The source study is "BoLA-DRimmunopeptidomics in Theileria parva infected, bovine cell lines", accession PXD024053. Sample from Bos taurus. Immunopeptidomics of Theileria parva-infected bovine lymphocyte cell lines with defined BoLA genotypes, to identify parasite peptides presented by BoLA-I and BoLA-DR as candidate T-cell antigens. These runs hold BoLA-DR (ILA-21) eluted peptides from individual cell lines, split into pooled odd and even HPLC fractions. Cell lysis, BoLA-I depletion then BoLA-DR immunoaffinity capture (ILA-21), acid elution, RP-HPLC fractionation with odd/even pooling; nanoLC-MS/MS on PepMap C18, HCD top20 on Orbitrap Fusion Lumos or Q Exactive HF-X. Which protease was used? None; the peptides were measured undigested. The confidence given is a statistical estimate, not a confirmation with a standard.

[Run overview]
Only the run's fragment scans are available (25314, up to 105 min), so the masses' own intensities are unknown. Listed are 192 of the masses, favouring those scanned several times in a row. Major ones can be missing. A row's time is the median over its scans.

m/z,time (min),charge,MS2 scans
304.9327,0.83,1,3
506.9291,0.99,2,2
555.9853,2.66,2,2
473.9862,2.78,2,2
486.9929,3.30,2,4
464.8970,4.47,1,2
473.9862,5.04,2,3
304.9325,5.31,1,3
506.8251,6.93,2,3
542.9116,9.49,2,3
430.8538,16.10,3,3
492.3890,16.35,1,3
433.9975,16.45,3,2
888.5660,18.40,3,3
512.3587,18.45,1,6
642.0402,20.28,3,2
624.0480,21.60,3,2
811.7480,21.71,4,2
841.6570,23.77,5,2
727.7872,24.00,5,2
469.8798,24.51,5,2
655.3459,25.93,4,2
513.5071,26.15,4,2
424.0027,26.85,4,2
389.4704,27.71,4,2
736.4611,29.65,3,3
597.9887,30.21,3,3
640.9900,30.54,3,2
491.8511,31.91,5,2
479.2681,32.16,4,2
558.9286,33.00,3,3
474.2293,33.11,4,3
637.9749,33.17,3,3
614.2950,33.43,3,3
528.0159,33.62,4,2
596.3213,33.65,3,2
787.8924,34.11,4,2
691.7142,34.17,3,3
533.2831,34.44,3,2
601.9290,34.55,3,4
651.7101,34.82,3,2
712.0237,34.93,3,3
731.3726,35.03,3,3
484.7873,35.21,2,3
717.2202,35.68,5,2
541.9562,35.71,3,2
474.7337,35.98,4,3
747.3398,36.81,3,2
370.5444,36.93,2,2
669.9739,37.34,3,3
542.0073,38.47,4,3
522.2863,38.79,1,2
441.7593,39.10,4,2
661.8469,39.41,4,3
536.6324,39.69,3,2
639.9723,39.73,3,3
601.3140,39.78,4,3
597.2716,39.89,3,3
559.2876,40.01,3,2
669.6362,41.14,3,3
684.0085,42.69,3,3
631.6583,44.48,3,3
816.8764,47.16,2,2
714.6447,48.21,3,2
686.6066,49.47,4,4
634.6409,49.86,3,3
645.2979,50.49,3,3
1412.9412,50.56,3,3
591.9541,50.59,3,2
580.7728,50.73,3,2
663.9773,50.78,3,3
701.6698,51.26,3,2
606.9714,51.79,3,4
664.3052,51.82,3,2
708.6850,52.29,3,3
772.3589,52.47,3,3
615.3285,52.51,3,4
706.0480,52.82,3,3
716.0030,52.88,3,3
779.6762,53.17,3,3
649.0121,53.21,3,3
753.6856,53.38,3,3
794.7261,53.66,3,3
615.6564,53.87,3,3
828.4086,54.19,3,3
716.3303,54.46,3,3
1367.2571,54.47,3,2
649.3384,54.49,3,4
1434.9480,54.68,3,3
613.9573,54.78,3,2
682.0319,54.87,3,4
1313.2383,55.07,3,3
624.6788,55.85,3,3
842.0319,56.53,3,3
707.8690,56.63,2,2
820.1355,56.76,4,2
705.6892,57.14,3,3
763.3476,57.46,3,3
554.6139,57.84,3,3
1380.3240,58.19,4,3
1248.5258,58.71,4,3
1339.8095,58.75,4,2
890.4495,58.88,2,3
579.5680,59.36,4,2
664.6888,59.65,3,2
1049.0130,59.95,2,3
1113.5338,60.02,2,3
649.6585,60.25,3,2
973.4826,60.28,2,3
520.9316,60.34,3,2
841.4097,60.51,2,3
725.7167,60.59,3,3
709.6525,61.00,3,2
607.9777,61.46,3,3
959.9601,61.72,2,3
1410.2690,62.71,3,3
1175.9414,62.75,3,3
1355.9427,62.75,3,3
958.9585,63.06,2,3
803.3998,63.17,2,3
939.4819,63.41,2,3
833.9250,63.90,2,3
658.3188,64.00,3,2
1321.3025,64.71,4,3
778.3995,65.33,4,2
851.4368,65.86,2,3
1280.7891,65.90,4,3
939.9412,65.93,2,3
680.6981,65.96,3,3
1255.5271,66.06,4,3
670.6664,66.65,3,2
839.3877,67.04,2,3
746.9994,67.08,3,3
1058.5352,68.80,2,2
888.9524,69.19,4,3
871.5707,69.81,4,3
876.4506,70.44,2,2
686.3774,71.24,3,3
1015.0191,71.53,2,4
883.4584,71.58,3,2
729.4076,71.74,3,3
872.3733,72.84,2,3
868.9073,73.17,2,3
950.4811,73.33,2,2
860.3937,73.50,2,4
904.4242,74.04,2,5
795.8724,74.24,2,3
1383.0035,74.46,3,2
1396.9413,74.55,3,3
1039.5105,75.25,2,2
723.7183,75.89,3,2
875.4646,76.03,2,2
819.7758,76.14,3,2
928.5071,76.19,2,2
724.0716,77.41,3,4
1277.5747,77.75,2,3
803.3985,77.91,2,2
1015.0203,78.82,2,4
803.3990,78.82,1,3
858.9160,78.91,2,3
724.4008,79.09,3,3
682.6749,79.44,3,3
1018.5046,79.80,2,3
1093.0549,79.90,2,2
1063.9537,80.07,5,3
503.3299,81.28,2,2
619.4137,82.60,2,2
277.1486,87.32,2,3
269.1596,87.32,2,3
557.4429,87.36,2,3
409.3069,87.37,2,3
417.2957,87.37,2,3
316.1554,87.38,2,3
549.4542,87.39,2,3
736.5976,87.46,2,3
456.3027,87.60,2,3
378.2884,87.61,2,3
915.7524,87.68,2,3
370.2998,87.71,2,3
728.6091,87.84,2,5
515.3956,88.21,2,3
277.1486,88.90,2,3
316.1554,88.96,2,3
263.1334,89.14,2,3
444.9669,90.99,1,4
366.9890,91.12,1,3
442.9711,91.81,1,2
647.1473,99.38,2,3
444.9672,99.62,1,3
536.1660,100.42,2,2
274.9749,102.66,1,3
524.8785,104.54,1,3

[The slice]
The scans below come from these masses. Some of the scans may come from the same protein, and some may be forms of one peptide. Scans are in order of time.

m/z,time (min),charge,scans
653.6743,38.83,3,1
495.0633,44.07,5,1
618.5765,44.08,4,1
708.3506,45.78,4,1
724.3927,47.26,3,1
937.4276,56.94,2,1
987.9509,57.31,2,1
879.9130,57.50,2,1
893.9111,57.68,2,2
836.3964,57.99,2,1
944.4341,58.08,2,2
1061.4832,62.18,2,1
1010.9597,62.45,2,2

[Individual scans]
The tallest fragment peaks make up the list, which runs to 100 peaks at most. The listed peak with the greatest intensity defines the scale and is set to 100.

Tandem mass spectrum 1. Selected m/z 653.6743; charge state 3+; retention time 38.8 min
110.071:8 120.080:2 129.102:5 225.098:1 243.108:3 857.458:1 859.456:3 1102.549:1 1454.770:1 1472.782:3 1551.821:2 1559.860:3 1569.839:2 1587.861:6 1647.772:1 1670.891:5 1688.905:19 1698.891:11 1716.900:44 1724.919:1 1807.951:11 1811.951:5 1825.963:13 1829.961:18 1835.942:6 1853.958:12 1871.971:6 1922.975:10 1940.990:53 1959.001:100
Fragment ions: 1959.00 -> parent, 1716.90 -> b14, 1688.91 -> a14, 1829.96 -> y15, 1825.96 -> a15, 1853.96 -> b15, 1698.89 -> b14-H2O, 110.07 -> H immonium, 1835.94 -> b15-H2O, 1811.95 -> y15-H2O, 243.11 -> y2, 1472.78 -> b12, 1569.84 -> b13, 1551.82 -> b13-H2O, 120.08 -> F immonium, 1454.77 -> b12-H2O, 1102.55 -> b9, 857.46 -> y7, 225.10 -> y2-H2O
Rank 1: EPAERYIKDRTLPFHS (confidence 90%)

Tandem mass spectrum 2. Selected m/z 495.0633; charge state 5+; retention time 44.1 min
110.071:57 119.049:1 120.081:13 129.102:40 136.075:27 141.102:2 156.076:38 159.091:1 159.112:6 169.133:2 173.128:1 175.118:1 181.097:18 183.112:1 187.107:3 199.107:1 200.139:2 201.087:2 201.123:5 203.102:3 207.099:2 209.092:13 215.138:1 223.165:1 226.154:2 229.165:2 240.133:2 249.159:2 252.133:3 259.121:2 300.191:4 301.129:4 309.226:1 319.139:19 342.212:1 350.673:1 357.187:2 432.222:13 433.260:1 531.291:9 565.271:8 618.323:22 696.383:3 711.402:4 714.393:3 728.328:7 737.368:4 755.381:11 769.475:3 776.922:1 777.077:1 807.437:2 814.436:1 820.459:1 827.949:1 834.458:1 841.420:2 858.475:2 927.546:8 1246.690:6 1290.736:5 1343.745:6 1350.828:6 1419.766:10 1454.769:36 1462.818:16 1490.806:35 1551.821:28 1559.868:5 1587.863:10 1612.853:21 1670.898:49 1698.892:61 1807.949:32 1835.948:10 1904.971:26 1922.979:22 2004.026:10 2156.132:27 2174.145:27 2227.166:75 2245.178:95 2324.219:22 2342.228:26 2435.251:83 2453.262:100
Fragment ions: 2245.18 -> y18, 2227.17 -> y18-H2O, 1698.89 -> b14-H2O, 110.07 -> H immonium, 156.08 -> y1, 1454.77 -> b12-H2O, 1551.82 -> b13-H2O, 2174.15 -> y17, 136.08 -> Y immonium, 2156.13 -> y17-H2O, 2342.23 -> y19, 618.32 -> y5, 1922.98 -> b16-H2O, 2324.22 -> y19-H2O, 1612.85 -> y13, 319.14 -> y2, 120.08 -> F immonium, 432.22 -> y3, 209.09 -> b2-H2O, 755.38 -> y6, 1835.95 -> b15-H2O, 531.29 -> y4, 565.27 -> b5-H2O, 728.33 -> b6-H2O, 159.11 -> internal SV-CO, 300.19 -> internal SVI, 301.13 -> y2-H2O, 737.37 -> y6-H2O, 187.11 -> internal SV, 841.42 -> b7-H2O, 357.19 -> internal AER, 201.09 -> internal AE, 199.11 -> a2, 215.14 -> internal TL
Rank 1: EPAERYIKDRTLPFHSVIYH (confidence 99%)

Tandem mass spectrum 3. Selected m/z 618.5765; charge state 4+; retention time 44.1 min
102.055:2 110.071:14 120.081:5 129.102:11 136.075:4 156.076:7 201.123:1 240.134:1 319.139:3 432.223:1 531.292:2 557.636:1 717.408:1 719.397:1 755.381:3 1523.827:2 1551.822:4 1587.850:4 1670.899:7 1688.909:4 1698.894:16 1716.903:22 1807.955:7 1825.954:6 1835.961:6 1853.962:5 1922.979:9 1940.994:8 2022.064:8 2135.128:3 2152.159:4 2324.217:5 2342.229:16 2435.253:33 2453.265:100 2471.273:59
The same neutral mass as scan 2, at another charge and at about the same time. Recurring here: scan 2's y1, y2, y3, y4, y6 and y19.
Fragment ions: 2471.27 -> parent, 1716.90 -> b14, 2342.23 -> y19, 1698.89 -> b14-H2O, 110.07 -> H immonium, 1922.98 -> b16-H2O, 1940.99 -> b16, 2022.06 -> b17-H2O, 156.08 -> y1, 1835.96 -> b15-H2O, 120.08 -> F immonium, 2324.22 -> y19-H2O, 1853.96 -> b15, 136.08 -> Y immonium, 1688.91 -> a14, 1551.82 -> b13-H2O, 2135.13 -> b18-H2O, 319.14 -> y2, 755.38 -> y6, 531.29 -> y4, 102.06 -> a1, 432.22 -> y3
Rank 1: EPAERYIKDRTLPFHSVIYH (confidence 90%)

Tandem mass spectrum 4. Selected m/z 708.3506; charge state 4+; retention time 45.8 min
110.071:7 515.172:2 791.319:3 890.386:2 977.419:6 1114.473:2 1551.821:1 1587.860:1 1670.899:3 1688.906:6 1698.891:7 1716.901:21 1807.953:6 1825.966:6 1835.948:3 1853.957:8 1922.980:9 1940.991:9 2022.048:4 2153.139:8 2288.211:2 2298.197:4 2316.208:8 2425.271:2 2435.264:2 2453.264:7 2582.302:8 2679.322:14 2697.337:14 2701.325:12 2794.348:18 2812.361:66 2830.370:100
Relative to scan 2, the neutral mass is about 359.09 Da heavier. Moved by the same mass: that scan's y1 to 515.17 (y4 here), y3 to 791.32 (y6 here), y4 to 890.39 (y7 here), y5 to 977.42 (y8 here), y6 to 1114.47 (y9 here).
Fragment ions: 2830.37 -> parent, 1716.90 -> b14, 2697.34 -> b22, 2679.32 -> b22-H2O, 2701.33 -> y22, 1940.99 -> b16, 1922.98 -> b16-H2O, 2316.21 -> b19, 1853.96 -> b15, 2582.30 -> b21, 2153.14 -> b18, 2453.26 -> b20, 110.07 -> H immonium, 1698.89 -> b14-H2O, 977.42 -> y8, 1688.91 -> a14, 1825.97 -> a15, 2022.05 -> b17-H2O, 2298.20 -> b19-H2O, 1835.95 -> b15-H2O, 791.32 -> y6, 890.39 -> y7, 1114.47 -> y9, 2425.27 -> a20, 515.17 -> y4, 2435.26 -> b20-H2O, 2288.21 -> a19, 1551.82 -> b13-H2O
Rank 1: EPAERYIKDRTLPFHSVIYHEDD (confidence 90%)

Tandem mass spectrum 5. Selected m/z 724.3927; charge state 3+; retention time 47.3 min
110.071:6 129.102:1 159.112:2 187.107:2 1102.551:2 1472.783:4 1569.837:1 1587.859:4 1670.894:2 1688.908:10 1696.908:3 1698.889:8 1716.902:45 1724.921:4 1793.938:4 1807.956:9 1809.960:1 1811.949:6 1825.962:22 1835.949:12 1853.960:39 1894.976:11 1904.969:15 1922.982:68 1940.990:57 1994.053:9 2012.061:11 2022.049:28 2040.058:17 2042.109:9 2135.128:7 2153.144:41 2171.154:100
Relative to scan 1, the neutral mass is about 212.16 Da heavier. Shared peaks include scan 1's b9, b12, b13, b14 and b15. Shifted by that mass: that scan's y15 to 2042.11 (y17 here).
Fragment ions: 2171.15 -> parent, 1922.98 -> b16-H2O, 1940.99 -> b16, 1716.90 -> b14, 1853.96 -> b15, 2022.05 -> b17-H2O, 1825.96 -> a15, 2040.06 -> b17, 1835.95 -> b15-H2O, 2012.06 -> a17, 1688.91 -> a14, 2042.11 -> y17, 1698.89 -> b14-H2O, 110.07 -> H immonium, 1472.78 -> b12, 187.11 -> internal SV, 1102.55 -> b9, 159.11 -> internal SV-CO, 1569.84 -> b13
Rank 1: EPAERYIKDRTLPFHSVI (confidence 90%)

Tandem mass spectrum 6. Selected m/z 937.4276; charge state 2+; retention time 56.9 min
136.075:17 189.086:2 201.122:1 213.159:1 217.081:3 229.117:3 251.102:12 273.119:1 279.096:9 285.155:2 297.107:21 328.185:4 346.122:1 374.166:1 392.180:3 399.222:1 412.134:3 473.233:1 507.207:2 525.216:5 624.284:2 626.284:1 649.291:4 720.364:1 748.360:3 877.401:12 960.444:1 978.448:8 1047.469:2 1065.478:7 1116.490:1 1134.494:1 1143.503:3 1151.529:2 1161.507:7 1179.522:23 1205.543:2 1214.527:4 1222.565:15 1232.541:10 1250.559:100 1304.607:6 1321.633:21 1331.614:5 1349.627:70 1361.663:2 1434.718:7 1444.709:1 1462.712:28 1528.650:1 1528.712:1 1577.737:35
Fragment ions: 1250.56 -> b11, 1349.63 -> b12, 1577.74 -> b14, 1462.71 -> b13, 1179.52 -> b10, 1321.63 -> a12, 297.11 -> y2, 136.08 -> Y immonium, 1222.57 -> a11, 877.40 -> b7, 1232.54 -> b11-H2O, 279.10 -> y2-H2O, 978.45 -> b8, 1434.72 -> a13, 1065.48 -> b9, 1161.51 -> b10-H2O, 525.22 -> y4, 1331.61 -> b12-H2O, 649.29 -> b5, 328.19 -> internal VLD, 229.12 -> internal VE, 412.13 -> y3, 392.18 -> internal LDY, 748.36 -> b6, 217.08 -> b2, 1047.47 -> b9-H2O, 507.21 -> y4-H2O, 1151.53 -> a10, 624.28 -> y5, 189.09 -> a2, 285.16 -> internal NAV, 273.12 -> internal SNA, 213.16 -> internal VL, 399.22 -> internal AVLD, 374.17 -> internal TSNA, 1444.71 -> b13-H2O, 1528.71 -> y13, 346.12 -> b3, 720.36 -> a6, 960.44 -> b8-H2O, 201.12 -> internal VE-CO
Rank 1: SEEFRVETSNAVLDYD (confidence 98%)

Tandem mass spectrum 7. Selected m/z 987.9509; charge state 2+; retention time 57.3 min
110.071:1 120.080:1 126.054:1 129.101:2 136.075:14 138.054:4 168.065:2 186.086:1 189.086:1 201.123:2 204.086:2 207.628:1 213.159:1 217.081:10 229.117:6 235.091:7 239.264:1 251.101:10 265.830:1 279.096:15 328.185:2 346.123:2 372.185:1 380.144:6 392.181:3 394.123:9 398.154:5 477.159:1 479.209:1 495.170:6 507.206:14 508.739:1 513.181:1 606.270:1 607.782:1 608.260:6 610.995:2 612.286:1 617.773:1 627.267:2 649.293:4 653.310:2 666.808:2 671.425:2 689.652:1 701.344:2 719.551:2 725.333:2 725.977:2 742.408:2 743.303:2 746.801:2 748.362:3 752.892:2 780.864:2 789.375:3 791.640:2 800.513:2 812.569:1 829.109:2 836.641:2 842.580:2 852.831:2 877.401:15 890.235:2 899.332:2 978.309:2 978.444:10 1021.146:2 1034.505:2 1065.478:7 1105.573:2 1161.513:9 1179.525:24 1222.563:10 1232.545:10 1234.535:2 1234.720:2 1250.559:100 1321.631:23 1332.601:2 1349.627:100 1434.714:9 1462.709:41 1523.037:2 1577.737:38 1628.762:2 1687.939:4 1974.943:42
Against scan 6, the neutral mass is about 101.05 Da heavier. Recurring here: that scan's b7, b8, b9, b10, b11, b12, b13 and b14. Shifted by that mass: that scan's y2 to 398.15 (y3 here), y3 to 513.18 (y4 here), y5 to 725.33 (y6 here).
Fragment ions: 1349.63 -> b12, 1250.56 -> b11, 1462.71 -> b13, 1577.74 -> b14, 1179.53 -> b10, 1321.63 -> a12, 877.40 -> b7, 279.10 -> internal DY, 136.08 -> Y immonium, 507.21 -> internal LDYD, 1222.56 -> a11, 217.08 -> b2, 978.44 -> b8, 1232.55 -> b11-H2O, 251.10 -> internal DY-CO, 1434.71 -> a13, 1161.51 -> b10-H2O, 394.12 -> internal DYD, 1065.48 -> b9, 235.09 -> y2, 495.17 -> y4-H2O, 608.26 -> y5-H2O, 380.14 -> y3-H2O, 229.12 -> internal VE, 398.15 -> y3, 649.29 -> b5, 748.36 -> b6, 789.38 -> b14++, 392.18 -> internal LDY, 328.19 -> internal VLD, 1332.60 -> b12-NH3, 666.81 -> b12-NH3++, 780.86 -> b14-NH3++, 346.12 -> b3, 201.12 -> internal VE-CO, 725.33 -> y6, 120.08 -> F immonium, 189.09 -> a2, 513.18 -> y4, 213.16 -> internal VL, 186.09 -> internal NA, 372.19 -> internal SNAV
Rank 1: SEEFRVETSNAVLDYDT (confidence 99%)

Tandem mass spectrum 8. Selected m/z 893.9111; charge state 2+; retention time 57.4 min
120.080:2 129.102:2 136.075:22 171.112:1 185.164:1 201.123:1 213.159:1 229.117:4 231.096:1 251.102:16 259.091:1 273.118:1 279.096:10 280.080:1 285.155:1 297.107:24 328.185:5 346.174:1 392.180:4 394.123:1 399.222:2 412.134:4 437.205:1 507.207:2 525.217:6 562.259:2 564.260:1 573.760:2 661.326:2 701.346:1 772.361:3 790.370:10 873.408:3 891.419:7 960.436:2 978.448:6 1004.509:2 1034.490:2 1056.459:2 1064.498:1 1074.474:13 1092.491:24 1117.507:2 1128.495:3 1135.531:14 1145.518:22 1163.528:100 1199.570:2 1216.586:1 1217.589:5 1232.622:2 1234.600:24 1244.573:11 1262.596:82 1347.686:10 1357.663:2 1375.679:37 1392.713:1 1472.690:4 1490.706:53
Relative to scan 6, this peptide measures about 87.03 Da lighter. The peaks in common include scan 6's y2, y3 and y4. Moved by the same mass: scan 6's b3 to 259.09 (b2 here), b5 to 562.26 (b4 here), b6 to 661.33 (b5 here), b7 to 790.37 (b6 here), b8 to 891.42 (b7 here).
Fragment ions: 1163.53 -> b10, 1262.60 -> b11, 1490.71 -> b13, 1375.68 -> b12, 1234.60 -> a11, 1092.49 -> b9, 297.11 -> y2, 136.08 -> Y immonium, 1145.52 -> b10-H2O, 1135.53 -> a10, 1074.47 -> b9-H2O, 279.10 -> y2-H2O, 790.37 -> b6, 1347.69 -> a12, 891.42 -> b7, 978.45 -> b8, 525.22 -> y4, 328.19 -> internal VLD, 412.13 -> y3, 1472.69 -> b13-H2O, 229.12 -> internal VE, 392.18 -> internal LDY, 873.41 -> b7-H2O, 772.36 -> b6-H2O, 960.44 -> b8-H2O, 661.33 -> b5, 507.21 -> y4-H2O, 562.26 -> b4, 573.76 -> b10-NH3++, 1357.66 -> b12-H2O, 120.08 -> F immonium, 399.22 -> internal AVLD, 259.09 -> b2, 437.21 -> b7-H2O++, 213.16 -> internal VL, 171.11 -> internal AV, 394.12 -> y3-H2O, 201.12 -> internal VE-CO, 185.16 -> internal VL-CO, 231.10 -> a2, 273.12 -> internal SNA, 285.16 -> internal NAV, 1064.50 -> a9
Rank 1: EEFRVETSNAVLDYD (confidence 99%)

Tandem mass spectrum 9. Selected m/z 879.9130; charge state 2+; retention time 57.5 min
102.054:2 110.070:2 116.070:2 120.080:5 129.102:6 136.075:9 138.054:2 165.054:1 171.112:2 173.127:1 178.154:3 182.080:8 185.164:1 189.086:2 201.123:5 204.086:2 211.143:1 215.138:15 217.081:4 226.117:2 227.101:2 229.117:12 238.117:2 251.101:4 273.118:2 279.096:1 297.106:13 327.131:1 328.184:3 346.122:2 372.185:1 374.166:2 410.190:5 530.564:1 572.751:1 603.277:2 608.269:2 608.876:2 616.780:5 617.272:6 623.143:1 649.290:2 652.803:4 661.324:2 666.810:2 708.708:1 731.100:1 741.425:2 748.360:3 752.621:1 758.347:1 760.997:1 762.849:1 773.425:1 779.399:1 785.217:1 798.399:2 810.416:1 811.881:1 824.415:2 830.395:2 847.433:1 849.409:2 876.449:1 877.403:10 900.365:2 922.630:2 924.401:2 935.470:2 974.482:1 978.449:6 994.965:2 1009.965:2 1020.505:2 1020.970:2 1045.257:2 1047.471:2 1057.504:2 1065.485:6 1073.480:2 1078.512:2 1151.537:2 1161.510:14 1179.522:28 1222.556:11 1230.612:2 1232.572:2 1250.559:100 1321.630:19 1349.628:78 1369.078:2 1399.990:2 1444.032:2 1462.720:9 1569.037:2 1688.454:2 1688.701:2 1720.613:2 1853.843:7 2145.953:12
Compared with scan 6, the neutral mass is about 115.03 Da lighter. Recurring here: that scan's b6, b7, b8, b9, b10, b11, b12 and b13. Shifted by that mass: that scan's y2 to 182.08 (y1 here), y3 to 297.11 (y2 here), y4 to 410.19 (y3 here).
Fragment ions: 1250.56 -> b11, 1349.63 -> b12, 1179.52 -> b10, 1321.63 -> a12, 1161.51 -> b10-H2O, 297.11 -> y2, 229.12 -> internal VE, 877.40 -> b7, 1462.72 -> b13, 136.08 -> Y immonium, 182.08 -> y1, 1065.49 -> b9, 978.45 -> b8, 617.27 -> b11-NH3++, 201.12 -> internal VE-CO, 410.19 -> y3, 120.08 -> F immonium, 616.78 -> b11-H2O++, 217.08 -> b2, 748.36 -> b6, 328.18 -> internal VLD, 1047.47 -> b9-H2O, 189.09 -> a2, 649.29 -> b5, 374.17 -> internal TSNA, 273.12 -> internal SNA, 102.05 -> E immonium, 666.81 -> b12-NH3++, 346.12 -> b3, 849.41 -> a7, 171.11 -> internal AV, 279.10 -> y2-H2O, 372.19 -> internal SNAV
Rank 1: SEEFRVETSNAVLDY (confidence 99%)

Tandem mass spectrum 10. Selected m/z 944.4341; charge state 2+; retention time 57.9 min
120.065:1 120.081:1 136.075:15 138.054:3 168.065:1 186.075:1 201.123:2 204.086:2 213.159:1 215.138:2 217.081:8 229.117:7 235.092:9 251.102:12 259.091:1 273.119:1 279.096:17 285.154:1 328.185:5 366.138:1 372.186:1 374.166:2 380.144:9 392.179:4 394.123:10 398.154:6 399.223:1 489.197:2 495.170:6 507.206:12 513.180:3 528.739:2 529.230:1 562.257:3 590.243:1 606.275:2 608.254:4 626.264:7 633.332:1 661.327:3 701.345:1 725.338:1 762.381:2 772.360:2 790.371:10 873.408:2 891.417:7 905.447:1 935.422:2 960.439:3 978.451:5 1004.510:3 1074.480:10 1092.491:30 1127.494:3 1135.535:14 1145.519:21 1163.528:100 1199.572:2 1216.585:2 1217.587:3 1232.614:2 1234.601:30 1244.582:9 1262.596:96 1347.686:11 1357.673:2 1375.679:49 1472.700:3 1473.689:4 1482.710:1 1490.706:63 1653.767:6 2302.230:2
Relative to scan 7, the neutral mass is about 87.03 Da lighter. Shared peaks include scan 7's y2, y3, y4 and y6. Moved by the same mass: that scan's b3 to 259.09 (b2 here), b5 to 562.26 (b4 here), b6 to 661.33 (b5 here), b7 to 790.37 (b6 here), b8 to 891.42 (b7 here).
Fragment ions: 1163.53 -> b10, 1262.60 -> b11, 1490.71 -> b13, 1375.68 -> b12, 1092.49 -> b9, 1234.60 -> a11, 1145.52 -> b10-H2O, 279.10 -> internal DY, 136.08 -> Y immonium, 1135.54 -> a10, 507.21 -> internal LDYD, 251.10 -> internal DY-CO, 1347.69 -> a12, 790.37 -> b6, 1074.48 -> b9-H2O, 394.12 -> internal DYD, 380.14 -> y3-H2O, 1244.58 -> b11-H2O, 235.09 -> y2, 217.08 -> y2-H2O, 229.12 -> internal VE, 891.42 -> b7, 626.26 -> y5, 398.15 -> y3, 495.17 -> y4-H2O, 1653.77 -> b14, 978.45 -> b8, 328.19 -> internal VLD, 392.18 -> internal LDY, 608.25 -> y5-H2O, 1473.69 -> b13-NH3, 661.33 -> b5, 513.18 -> y4, 1472.70 -> b13-H2O, 960.44 -> b8-H2O, 562.26 -> b4, 1357.67 -> b12-H2O, 772.36 -> b6-H2O, 873.41 -> b7-H2O, 935.42 -> parent-H2O++, 201.12 -> internal VE-CO, 374.17 -> internal TSNA, 399.22 -> internal AVLD, 259.09 -> b2, 725.34 -> y6, 120.07 -> y1, 213.16 -> internal VL, 285.15 -> internal NAV, 273.12 -> internal SNA, 372.19 -> internal SNAV, 633.33 -> a5, 120.08 -> F immonium, 1482.71 -> y13
Rank 1: EEFRVETSNAVLDYDT (confidence 99%)

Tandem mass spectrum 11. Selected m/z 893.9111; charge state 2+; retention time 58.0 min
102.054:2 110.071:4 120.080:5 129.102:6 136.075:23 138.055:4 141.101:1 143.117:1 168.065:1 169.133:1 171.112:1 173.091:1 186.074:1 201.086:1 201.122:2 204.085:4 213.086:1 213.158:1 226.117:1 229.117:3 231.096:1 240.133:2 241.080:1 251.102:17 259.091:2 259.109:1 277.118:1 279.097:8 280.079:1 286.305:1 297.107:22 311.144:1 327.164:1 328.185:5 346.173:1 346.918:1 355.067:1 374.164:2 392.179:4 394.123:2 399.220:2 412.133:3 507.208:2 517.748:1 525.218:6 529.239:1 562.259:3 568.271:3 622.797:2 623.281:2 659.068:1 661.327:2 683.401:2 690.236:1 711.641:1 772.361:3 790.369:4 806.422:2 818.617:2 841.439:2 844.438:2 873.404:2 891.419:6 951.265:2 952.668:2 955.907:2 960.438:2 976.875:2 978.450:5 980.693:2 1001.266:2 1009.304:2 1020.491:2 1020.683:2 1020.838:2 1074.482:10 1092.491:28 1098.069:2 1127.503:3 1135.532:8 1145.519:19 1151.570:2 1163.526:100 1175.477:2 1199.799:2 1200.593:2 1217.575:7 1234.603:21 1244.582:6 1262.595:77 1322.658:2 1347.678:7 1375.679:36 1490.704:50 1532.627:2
The same precursor as scan 8. The peaks in common include that scan's b9, b10, b11, b12, b13, y2, y3 and y4.
Fragment ions: 1163.53 -> b10, 1262.60 -> b11, 1490.70 -> b13, 1375.68 -> b12, 1092.49 -> b9, 136.08 -> Y immonium, 297.11 -> y2, 1234.60 -> a11, 1145.52 -> b10-H2O, 1074.48 -> b9-H2O, 279.10 -> y2-H2O, 1135.53 -> a10, 1347.68 -> a12, 1244.58 -> b11-H2O, 891.42 -> b7, 525.22 -> y4, 978.45 -> b8, 120.08 -> F immonium, 328.19 -> internal VLD, 790.37 -> b6, 392.18 -> internal LDY, 412.13 -> y3, 229.12 -> internal VE, 562.26 -> b4, 772.36 -> b6-H2O, 661.33 -> b5, 102.05 -> a1, 507.21 -> y4-H2O, 873.40 -> b7-H2O, 201.12 -> internal VE-CO, 622.80 -> b11-H2O++, 960.44 -> b8-H2O, 399.22 -> internal AVLD, 374.16 -> internal TSNA, 259.09 -> b2, 394.12 -> y3-H2O, 231.10 -> a2, 213.16 -> internal VL, 143.12 -> internal AV-CO, 277.12 -> internal EF, 241.08 -> b2-H2O, 171.11 -> internal AV
Rank 1: EEFRVETSNAVLDYD (confidence 99%)

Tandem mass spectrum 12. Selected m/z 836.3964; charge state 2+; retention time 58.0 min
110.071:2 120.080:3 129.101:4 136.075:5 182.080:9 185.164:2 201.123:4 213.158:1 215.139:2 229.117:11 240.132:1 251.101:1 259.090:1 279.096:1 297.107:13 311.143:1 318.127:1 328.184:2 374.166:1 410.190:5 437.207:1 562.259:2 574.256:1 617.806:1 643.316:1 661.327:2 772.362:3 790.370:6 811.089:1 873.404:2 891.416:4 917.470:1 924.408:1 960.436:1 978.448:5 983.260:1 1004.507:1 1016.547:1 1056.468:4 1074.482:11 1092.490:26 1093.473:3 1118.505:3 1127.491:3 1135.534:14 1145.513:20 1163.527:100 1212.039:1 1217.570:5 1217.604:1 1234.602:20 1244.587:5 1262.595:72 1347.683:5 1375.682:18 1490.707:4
Compared with scan 9, the neutral mass is about 87.03 Da lighter. Shared peaks include scan 9's y1, y2 and y3. Moved by the same mass: scan 9's b3 to 259.09 (b2 here), b5 to 562.26 (b4 here), b6 to 661.33 (b5 here), b7 to 790.37 (b6 here), b8 to 891.42 (b7 here).
Fragment ions: 1163.53 -> b10, 1262.60 -> b11, 1092.49 -> b9, 1145.51 -> b10-H2O, 1234.60 -> a11, 1375.68 -> b12, 1135.53 -> a10, 297.11 -> y2, 1074.48 -> b9-H2O, 229.12 -> internal VE, 182.08 -> y1, 790.37 -> b6, 410.19 -> y3, 978.45 -> b8, 1244.59 -> b11-H2O, 1347.68 -> a12, 136.08 -> Y immonium, 1490.71 -> b13, 891.42 -> b7, 201.12 -> internal VE-CO, 120.08 -> F immonium, 772.36 -> b6-H2O, 562.26 -> b4, 661.33 -> b5, 328.18 -> internal VLD, 873.40 -> b7-H2O, 185.16 -> internal VL-CO, 437.21 -> b7-H2O++, 279.10 -> y2-H2O, 213.16 -> internal VL, 643.32 -> b5-H2O, 259.09 -> b2, 960.44 -> b8-H2O, 318.13 -> internal ETS, 374.17 -> internal TSNA
Rank 1: EEFRVETSNAVLDY (confidence 99%)

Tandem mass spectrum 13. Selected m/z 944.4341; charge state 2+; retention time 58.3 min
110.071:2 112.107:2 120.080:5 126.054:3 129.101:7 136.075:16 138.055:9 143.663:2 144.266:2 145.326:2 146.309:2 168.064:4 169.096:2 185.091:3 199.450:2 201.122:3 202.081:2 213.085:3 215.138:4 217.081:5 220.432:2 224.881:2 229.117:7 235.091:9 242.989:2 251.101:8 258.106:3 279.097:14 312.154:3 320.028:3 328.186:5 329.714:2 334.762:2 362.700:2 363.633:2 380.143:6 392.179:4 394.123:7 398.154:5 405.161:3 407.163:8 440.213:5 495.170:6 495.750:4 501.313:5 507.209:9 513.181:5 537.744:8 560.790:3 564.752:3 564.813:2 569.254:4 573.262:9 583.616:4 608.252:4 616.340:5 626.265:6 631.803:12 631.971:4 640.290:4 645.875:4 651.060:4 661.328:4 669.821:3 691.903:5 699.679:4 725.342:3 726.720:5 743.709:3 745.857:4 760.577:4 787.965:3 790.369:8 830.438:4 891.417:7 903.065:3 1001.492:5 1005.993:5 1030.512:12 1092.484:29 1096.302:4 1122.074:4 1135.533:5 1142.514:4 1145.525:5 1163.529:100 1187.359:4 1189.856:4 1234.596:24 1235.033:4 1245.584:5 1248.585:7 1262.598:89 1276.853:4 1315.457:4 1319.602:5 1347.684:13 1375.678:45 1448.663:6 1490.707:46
Same precursor as scan 10 and at about the same time. Recurring here: that scan's b10, b11, b12, b13, y2, y3, y4 and y5.
Fragment ions: 1163.53 -> b10, 1262.60 -> b11, 1490.71 -> b13, 1375.68 -> b12, 1092.48 -> b9, 1234.60 -> a11, 136.08 -> Y immonium, 279.10 -> internal DY, 1347.68 -> a12, 631.80 -> b11++, 507.21 -> internal LDYD, 573.26 -> b10-H2O++, 235.09 -> y2, 790.37 -> b6, 251.10 -> internal DY-CO, 537.74 -> b9-H2O++, 394.12 -> internal DYD, 229.12 -> internal VE, 891.42 -> b7, 495.17 -> y4-H2O, 380.14 -> y3-H2O, 626.27 -> y5, 217.08 -> y2-H2O, 120.08 -> F immonium, 1145.53 -> b10-H2O, 398.15 -> y3, 328.19 -> internal VLD, 1135.53 -> a10, 513.18 -> y4, 745.86 -> b13++, 392.18 -> internal LDY, 608.25 -> y5-H2O, 661.33 -> b5, 201.12 -> internal VE-CO, 202.08 -> internal SN
Rank 1: EEFRVETSNAVLDYDT (confidence 99%)

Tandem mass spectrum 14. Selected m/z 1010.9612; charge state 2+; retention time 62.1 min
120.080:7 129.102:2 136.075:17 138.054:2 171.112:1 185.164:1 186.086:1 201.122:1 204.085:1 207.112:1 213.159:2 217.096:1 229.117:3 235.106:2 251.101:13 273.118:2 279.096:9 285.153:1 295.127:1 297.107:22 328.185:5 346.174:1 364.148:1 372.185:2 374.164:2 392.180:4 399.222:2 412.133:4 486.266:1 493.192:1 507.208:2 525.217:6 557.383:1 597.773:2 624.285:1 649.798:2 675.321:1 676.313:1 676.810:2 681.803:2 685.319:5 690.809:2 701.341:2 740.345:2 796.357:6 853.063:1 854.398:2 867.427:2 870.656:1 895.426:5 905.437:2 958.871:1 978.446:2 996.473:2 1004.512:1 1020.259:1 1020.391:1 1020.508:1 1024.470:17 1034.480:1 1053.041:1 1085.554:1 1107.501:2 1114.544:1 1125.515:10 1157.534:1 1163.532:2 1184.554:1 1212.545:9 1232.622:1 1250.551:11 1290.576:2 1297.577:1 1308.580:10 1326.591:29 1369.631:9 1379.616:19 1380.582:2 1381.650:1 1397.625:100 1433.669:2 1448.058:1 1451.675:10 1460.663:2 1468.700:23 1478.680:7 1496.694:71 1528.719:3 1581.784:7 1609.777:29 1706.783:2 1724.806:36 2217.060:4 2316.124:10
Against scan 6, this peptide measures about 147.07 Da heavier. Shared peaks include scan 6's y2, y3, y4, y5 and y13. Shifted by that mass: that scan's b2 to 364.15 (b3 here), b3 to 493.19 (b4 here), b5 to 796.36 (b6 here), b6 to 895.43 (b7 here), b7 to 1024.47 (b8 here).
Fragment ions: 1397.63 -> b12, 1496.69 -> b13, 1724.81 -> b15, 1609.78 -> b14, 1326.59 -> b11, 1468.70 -> a13, 297.11 -> y2, 1379.62 -> b12-H2O, 136.08 -> Y immonium, 1024.47 -> b8, 1308.58 -> b11-H2O, 1125.52 -> b9, 279.10 -> y2-H2O, 1212.55 -> b10, 1369.63 -> a12, 1478.68 -> b13-H2O, 120.08 -> F immonium, 1581.78 -> a14, 525.22 -> y4, 796.36 -> b6, 328.19 -> internal VLD, 895.43 -> b7, 392.18 -> internal LDY, 412.13 -> y3, 229.12 -> internal VE, 1528.72 -> y13, 690.81 -> b12-NH3++, 597.77 -> b10-H2O++, 507.21 -> y4-H2O, 235.11 -> b2, 867.43 -> a7, 1107.50 -> b9-H2O, 374.16 -> internal TSNA, 399.22 -> internal AVLD, 854.40 -> b15-NH3++, 1706.78 -> b15-H2O, 213.16 -> internal VL, 996.47 -> a8, 273.12 -> internal SNA, 372.19 -> internal SNAV, 493.19 -> b4, 185.16 -> internal VL-CO, 201.12 -> internal VE-CO, 364.15 -> b3, 207.11 -> a2, 1184.55 -> a10, 624.29 -> y5, 1381.65 -> y12, 171.11 -> internal AV, 285.15 -> internal NAV, 217.10 -> b2-H2O, 186.09 -> internal NA, 486.27 -> internal RVET
Rank 1: FSEEFRVETSNAVLDYD (confidence 99%)

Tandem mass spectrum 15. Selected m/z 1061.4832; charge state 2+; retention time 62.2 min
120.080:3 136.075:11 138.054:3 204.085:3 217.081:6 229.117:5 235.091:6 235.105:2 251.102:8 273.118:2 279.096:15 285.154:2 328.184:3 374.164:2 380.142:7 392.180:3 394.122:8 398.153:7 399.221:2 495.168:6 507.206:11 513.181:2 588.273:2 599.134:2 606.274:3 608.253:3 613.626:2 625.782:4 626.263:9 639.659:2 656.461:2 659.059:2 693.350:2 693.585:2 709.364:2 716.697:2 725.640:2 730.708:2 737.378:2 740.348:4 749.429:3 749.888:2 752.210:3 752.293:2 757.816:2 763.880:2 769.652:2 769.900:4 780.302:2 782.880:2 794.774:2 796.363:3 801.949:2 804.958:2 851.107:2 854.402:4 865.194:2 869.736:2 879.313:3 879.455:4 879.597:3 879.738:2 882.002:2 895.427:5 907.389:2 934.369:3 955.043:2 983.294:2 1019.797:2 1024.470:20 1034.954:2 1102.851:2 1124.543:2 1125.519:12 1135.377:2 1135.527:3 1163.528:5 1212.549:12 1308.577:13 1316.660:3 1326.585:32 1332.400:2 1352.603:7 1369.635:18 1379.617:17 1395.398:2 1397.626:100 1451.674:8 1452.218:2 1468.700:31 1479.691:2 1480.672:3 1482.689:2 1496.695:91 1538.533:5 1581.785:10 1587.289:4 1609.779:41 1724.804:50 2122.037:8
Against scan 14, this peptide measures about 101.04 Da heavier. The peaks in common include scan 14's b8, b9, b10, b11, b12, b13, b14 and b15. Moved by the same mass: that scan's y2 to 398.15 (y3 here), y3 to 513.18 (y4 here), y4 to 626.26 (y5 here), y12 to 1482.69 (y13 here).
Fragment ions: 1397.63 -> b12, 1496.70 -> b13, 1724.80 -> b15, 1609.78 -> b14, 1326.59 -> b11, 1468.70 -> a13, 1024.47 -> b8, 1369.64 -> a12, 1379.62 -> b12-H2O, 279.10 -> internal DY, 1308.58 -> b11-H2O, 1212.55 -> b10, 1125.52 -> b9, 136.08 -> Y immonium, 507.21 -> internal LDYD, 1581.79 -> a14, 626.26 -> y5, 251.10 -> internal DY-CO, 394.12 -> internal DYD, 380.14 -> y3-H2O, 398.15 -> y3, 235.09 -> y2, 495.17 -> y4-H2O, 217.08 -> y2-H2O, 895.43 -> b7, 229.12 -> internal VE, 854.40 -> b15-NH3++, 796.36 -> b6, 120.08 -> F immonium, 608.25 -> y5-H2O, 328.18 -> internal VLD, 392.18 -> internal LDY, 374.16 -> internal TSNA, 285.15 -> internal NAV, 235.11 -> b2, 513.18 -> y4, 1482.69 -> y13, 273.12 -> internal SNA, 399.22 -> internal AVLD
Rank 1: FSEEFRVETSNAVLDYDT (confidence 99%)

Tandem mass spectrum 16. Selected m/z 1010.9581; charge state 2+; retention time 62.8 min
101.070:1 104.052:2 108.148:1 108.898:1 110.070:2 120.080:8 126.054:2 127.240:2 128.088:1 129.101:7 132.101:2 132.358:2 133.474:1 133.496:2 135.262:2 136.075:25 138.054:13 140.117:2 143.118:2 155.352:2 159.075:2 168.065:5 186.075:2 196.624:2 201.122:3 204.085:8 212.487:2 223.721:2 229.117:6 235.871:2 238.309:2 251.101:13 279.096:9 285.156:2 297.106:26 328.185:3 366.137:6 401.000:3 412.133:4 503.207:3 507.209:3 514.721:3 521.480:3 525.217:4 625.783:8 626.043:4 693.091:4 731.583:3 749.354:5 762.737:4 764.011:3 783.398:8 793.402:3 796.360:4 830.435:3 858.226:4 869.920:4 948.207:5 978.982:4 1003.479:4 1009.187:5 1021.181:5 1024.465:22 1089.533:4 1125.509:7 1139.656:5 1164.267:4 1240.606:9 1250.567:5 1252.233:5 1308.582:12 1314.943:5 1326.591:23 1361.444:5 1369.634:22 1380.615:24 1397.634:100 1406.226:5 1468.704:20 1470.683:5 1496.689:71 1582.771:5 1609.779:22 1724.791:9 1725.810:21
Same precursor as scan 14. Shared peaks include scan 14's b11, b12, b13, b14, b15, y2, y3 and y4.
Fragment ions: 1397.63 -> b12, 1496.69 -> b13, 297.11 -> y2, 136.08 -> Y immonium, 1380.62 -> b12-NH3, 1326.59 -> b11, 1024.47 -> b8, 1369.63 -> a12, 1609.78 -> b14, 1468.70 -> a13, 1308.58 -> b11-H2O, 1724.79 -> b15, 279.10 -> y2-H2O, 120.08 -> F immonium, 1125.51 -> b9, 229.12 -> internal VE, 525.22 -> y4, 796.36 -> b6, 412.13 -> y3, 328.19 -> internal VLD, 201.12 -> internal VE-CO, 507.21 -> y4-H2O, 285.16 -> internal NAV
Rank 1: FSEEFRVETSNAVLDYD (confidence 99%)

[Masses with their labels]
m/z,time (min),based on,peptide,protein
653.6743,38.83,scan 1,EPAERYIKDRTLPFHS,ADAM10
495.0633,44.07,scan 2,EPAERYIKDRTLPFHSVIYH,ADAM10
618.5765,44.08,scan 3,EPAERYIKDRTLPFHSVIYH,ADAM10
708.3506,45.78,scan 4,EPAERYIKDRTLPFHSVIYHEDD,ADAM10
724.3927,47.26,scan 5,EPAERYIKDRTLPFHSVI,ADAM10
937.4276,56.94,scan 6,SEEFRVETSNAVLDYD,ADAM10
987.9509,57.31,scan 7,SEEFRVETSNAVLDYDT,ADAM10
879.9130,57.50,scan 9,SEEFRVETSNAVLDY,ADAM10
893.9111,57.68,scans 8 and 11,EEFRVETSNAVLDYD,ADAM10
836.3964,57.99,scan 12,EEFRVETSNAVLDY,ADAM10
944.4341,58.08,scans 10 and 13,EEFRVETSNAVLDYDT,ADAM10
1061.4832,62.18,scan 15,FSEEFRVETSNAVLDYDT,ADAM10
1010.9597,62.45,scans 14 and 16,FSEEFRVETSNAVLDYD,ADAM10

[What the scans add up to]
- Scans 1, 2, 3, 4, 5, 6, 7, 8, 9, 10, 11, 12, 13, 14, 15 and 16: 12 peptides of Disintegrin and metalloproteinase domain-containing protein 10 (ADAM10, Q10741). These scans cover residues 82-99 and 138-160 of its 748 residues.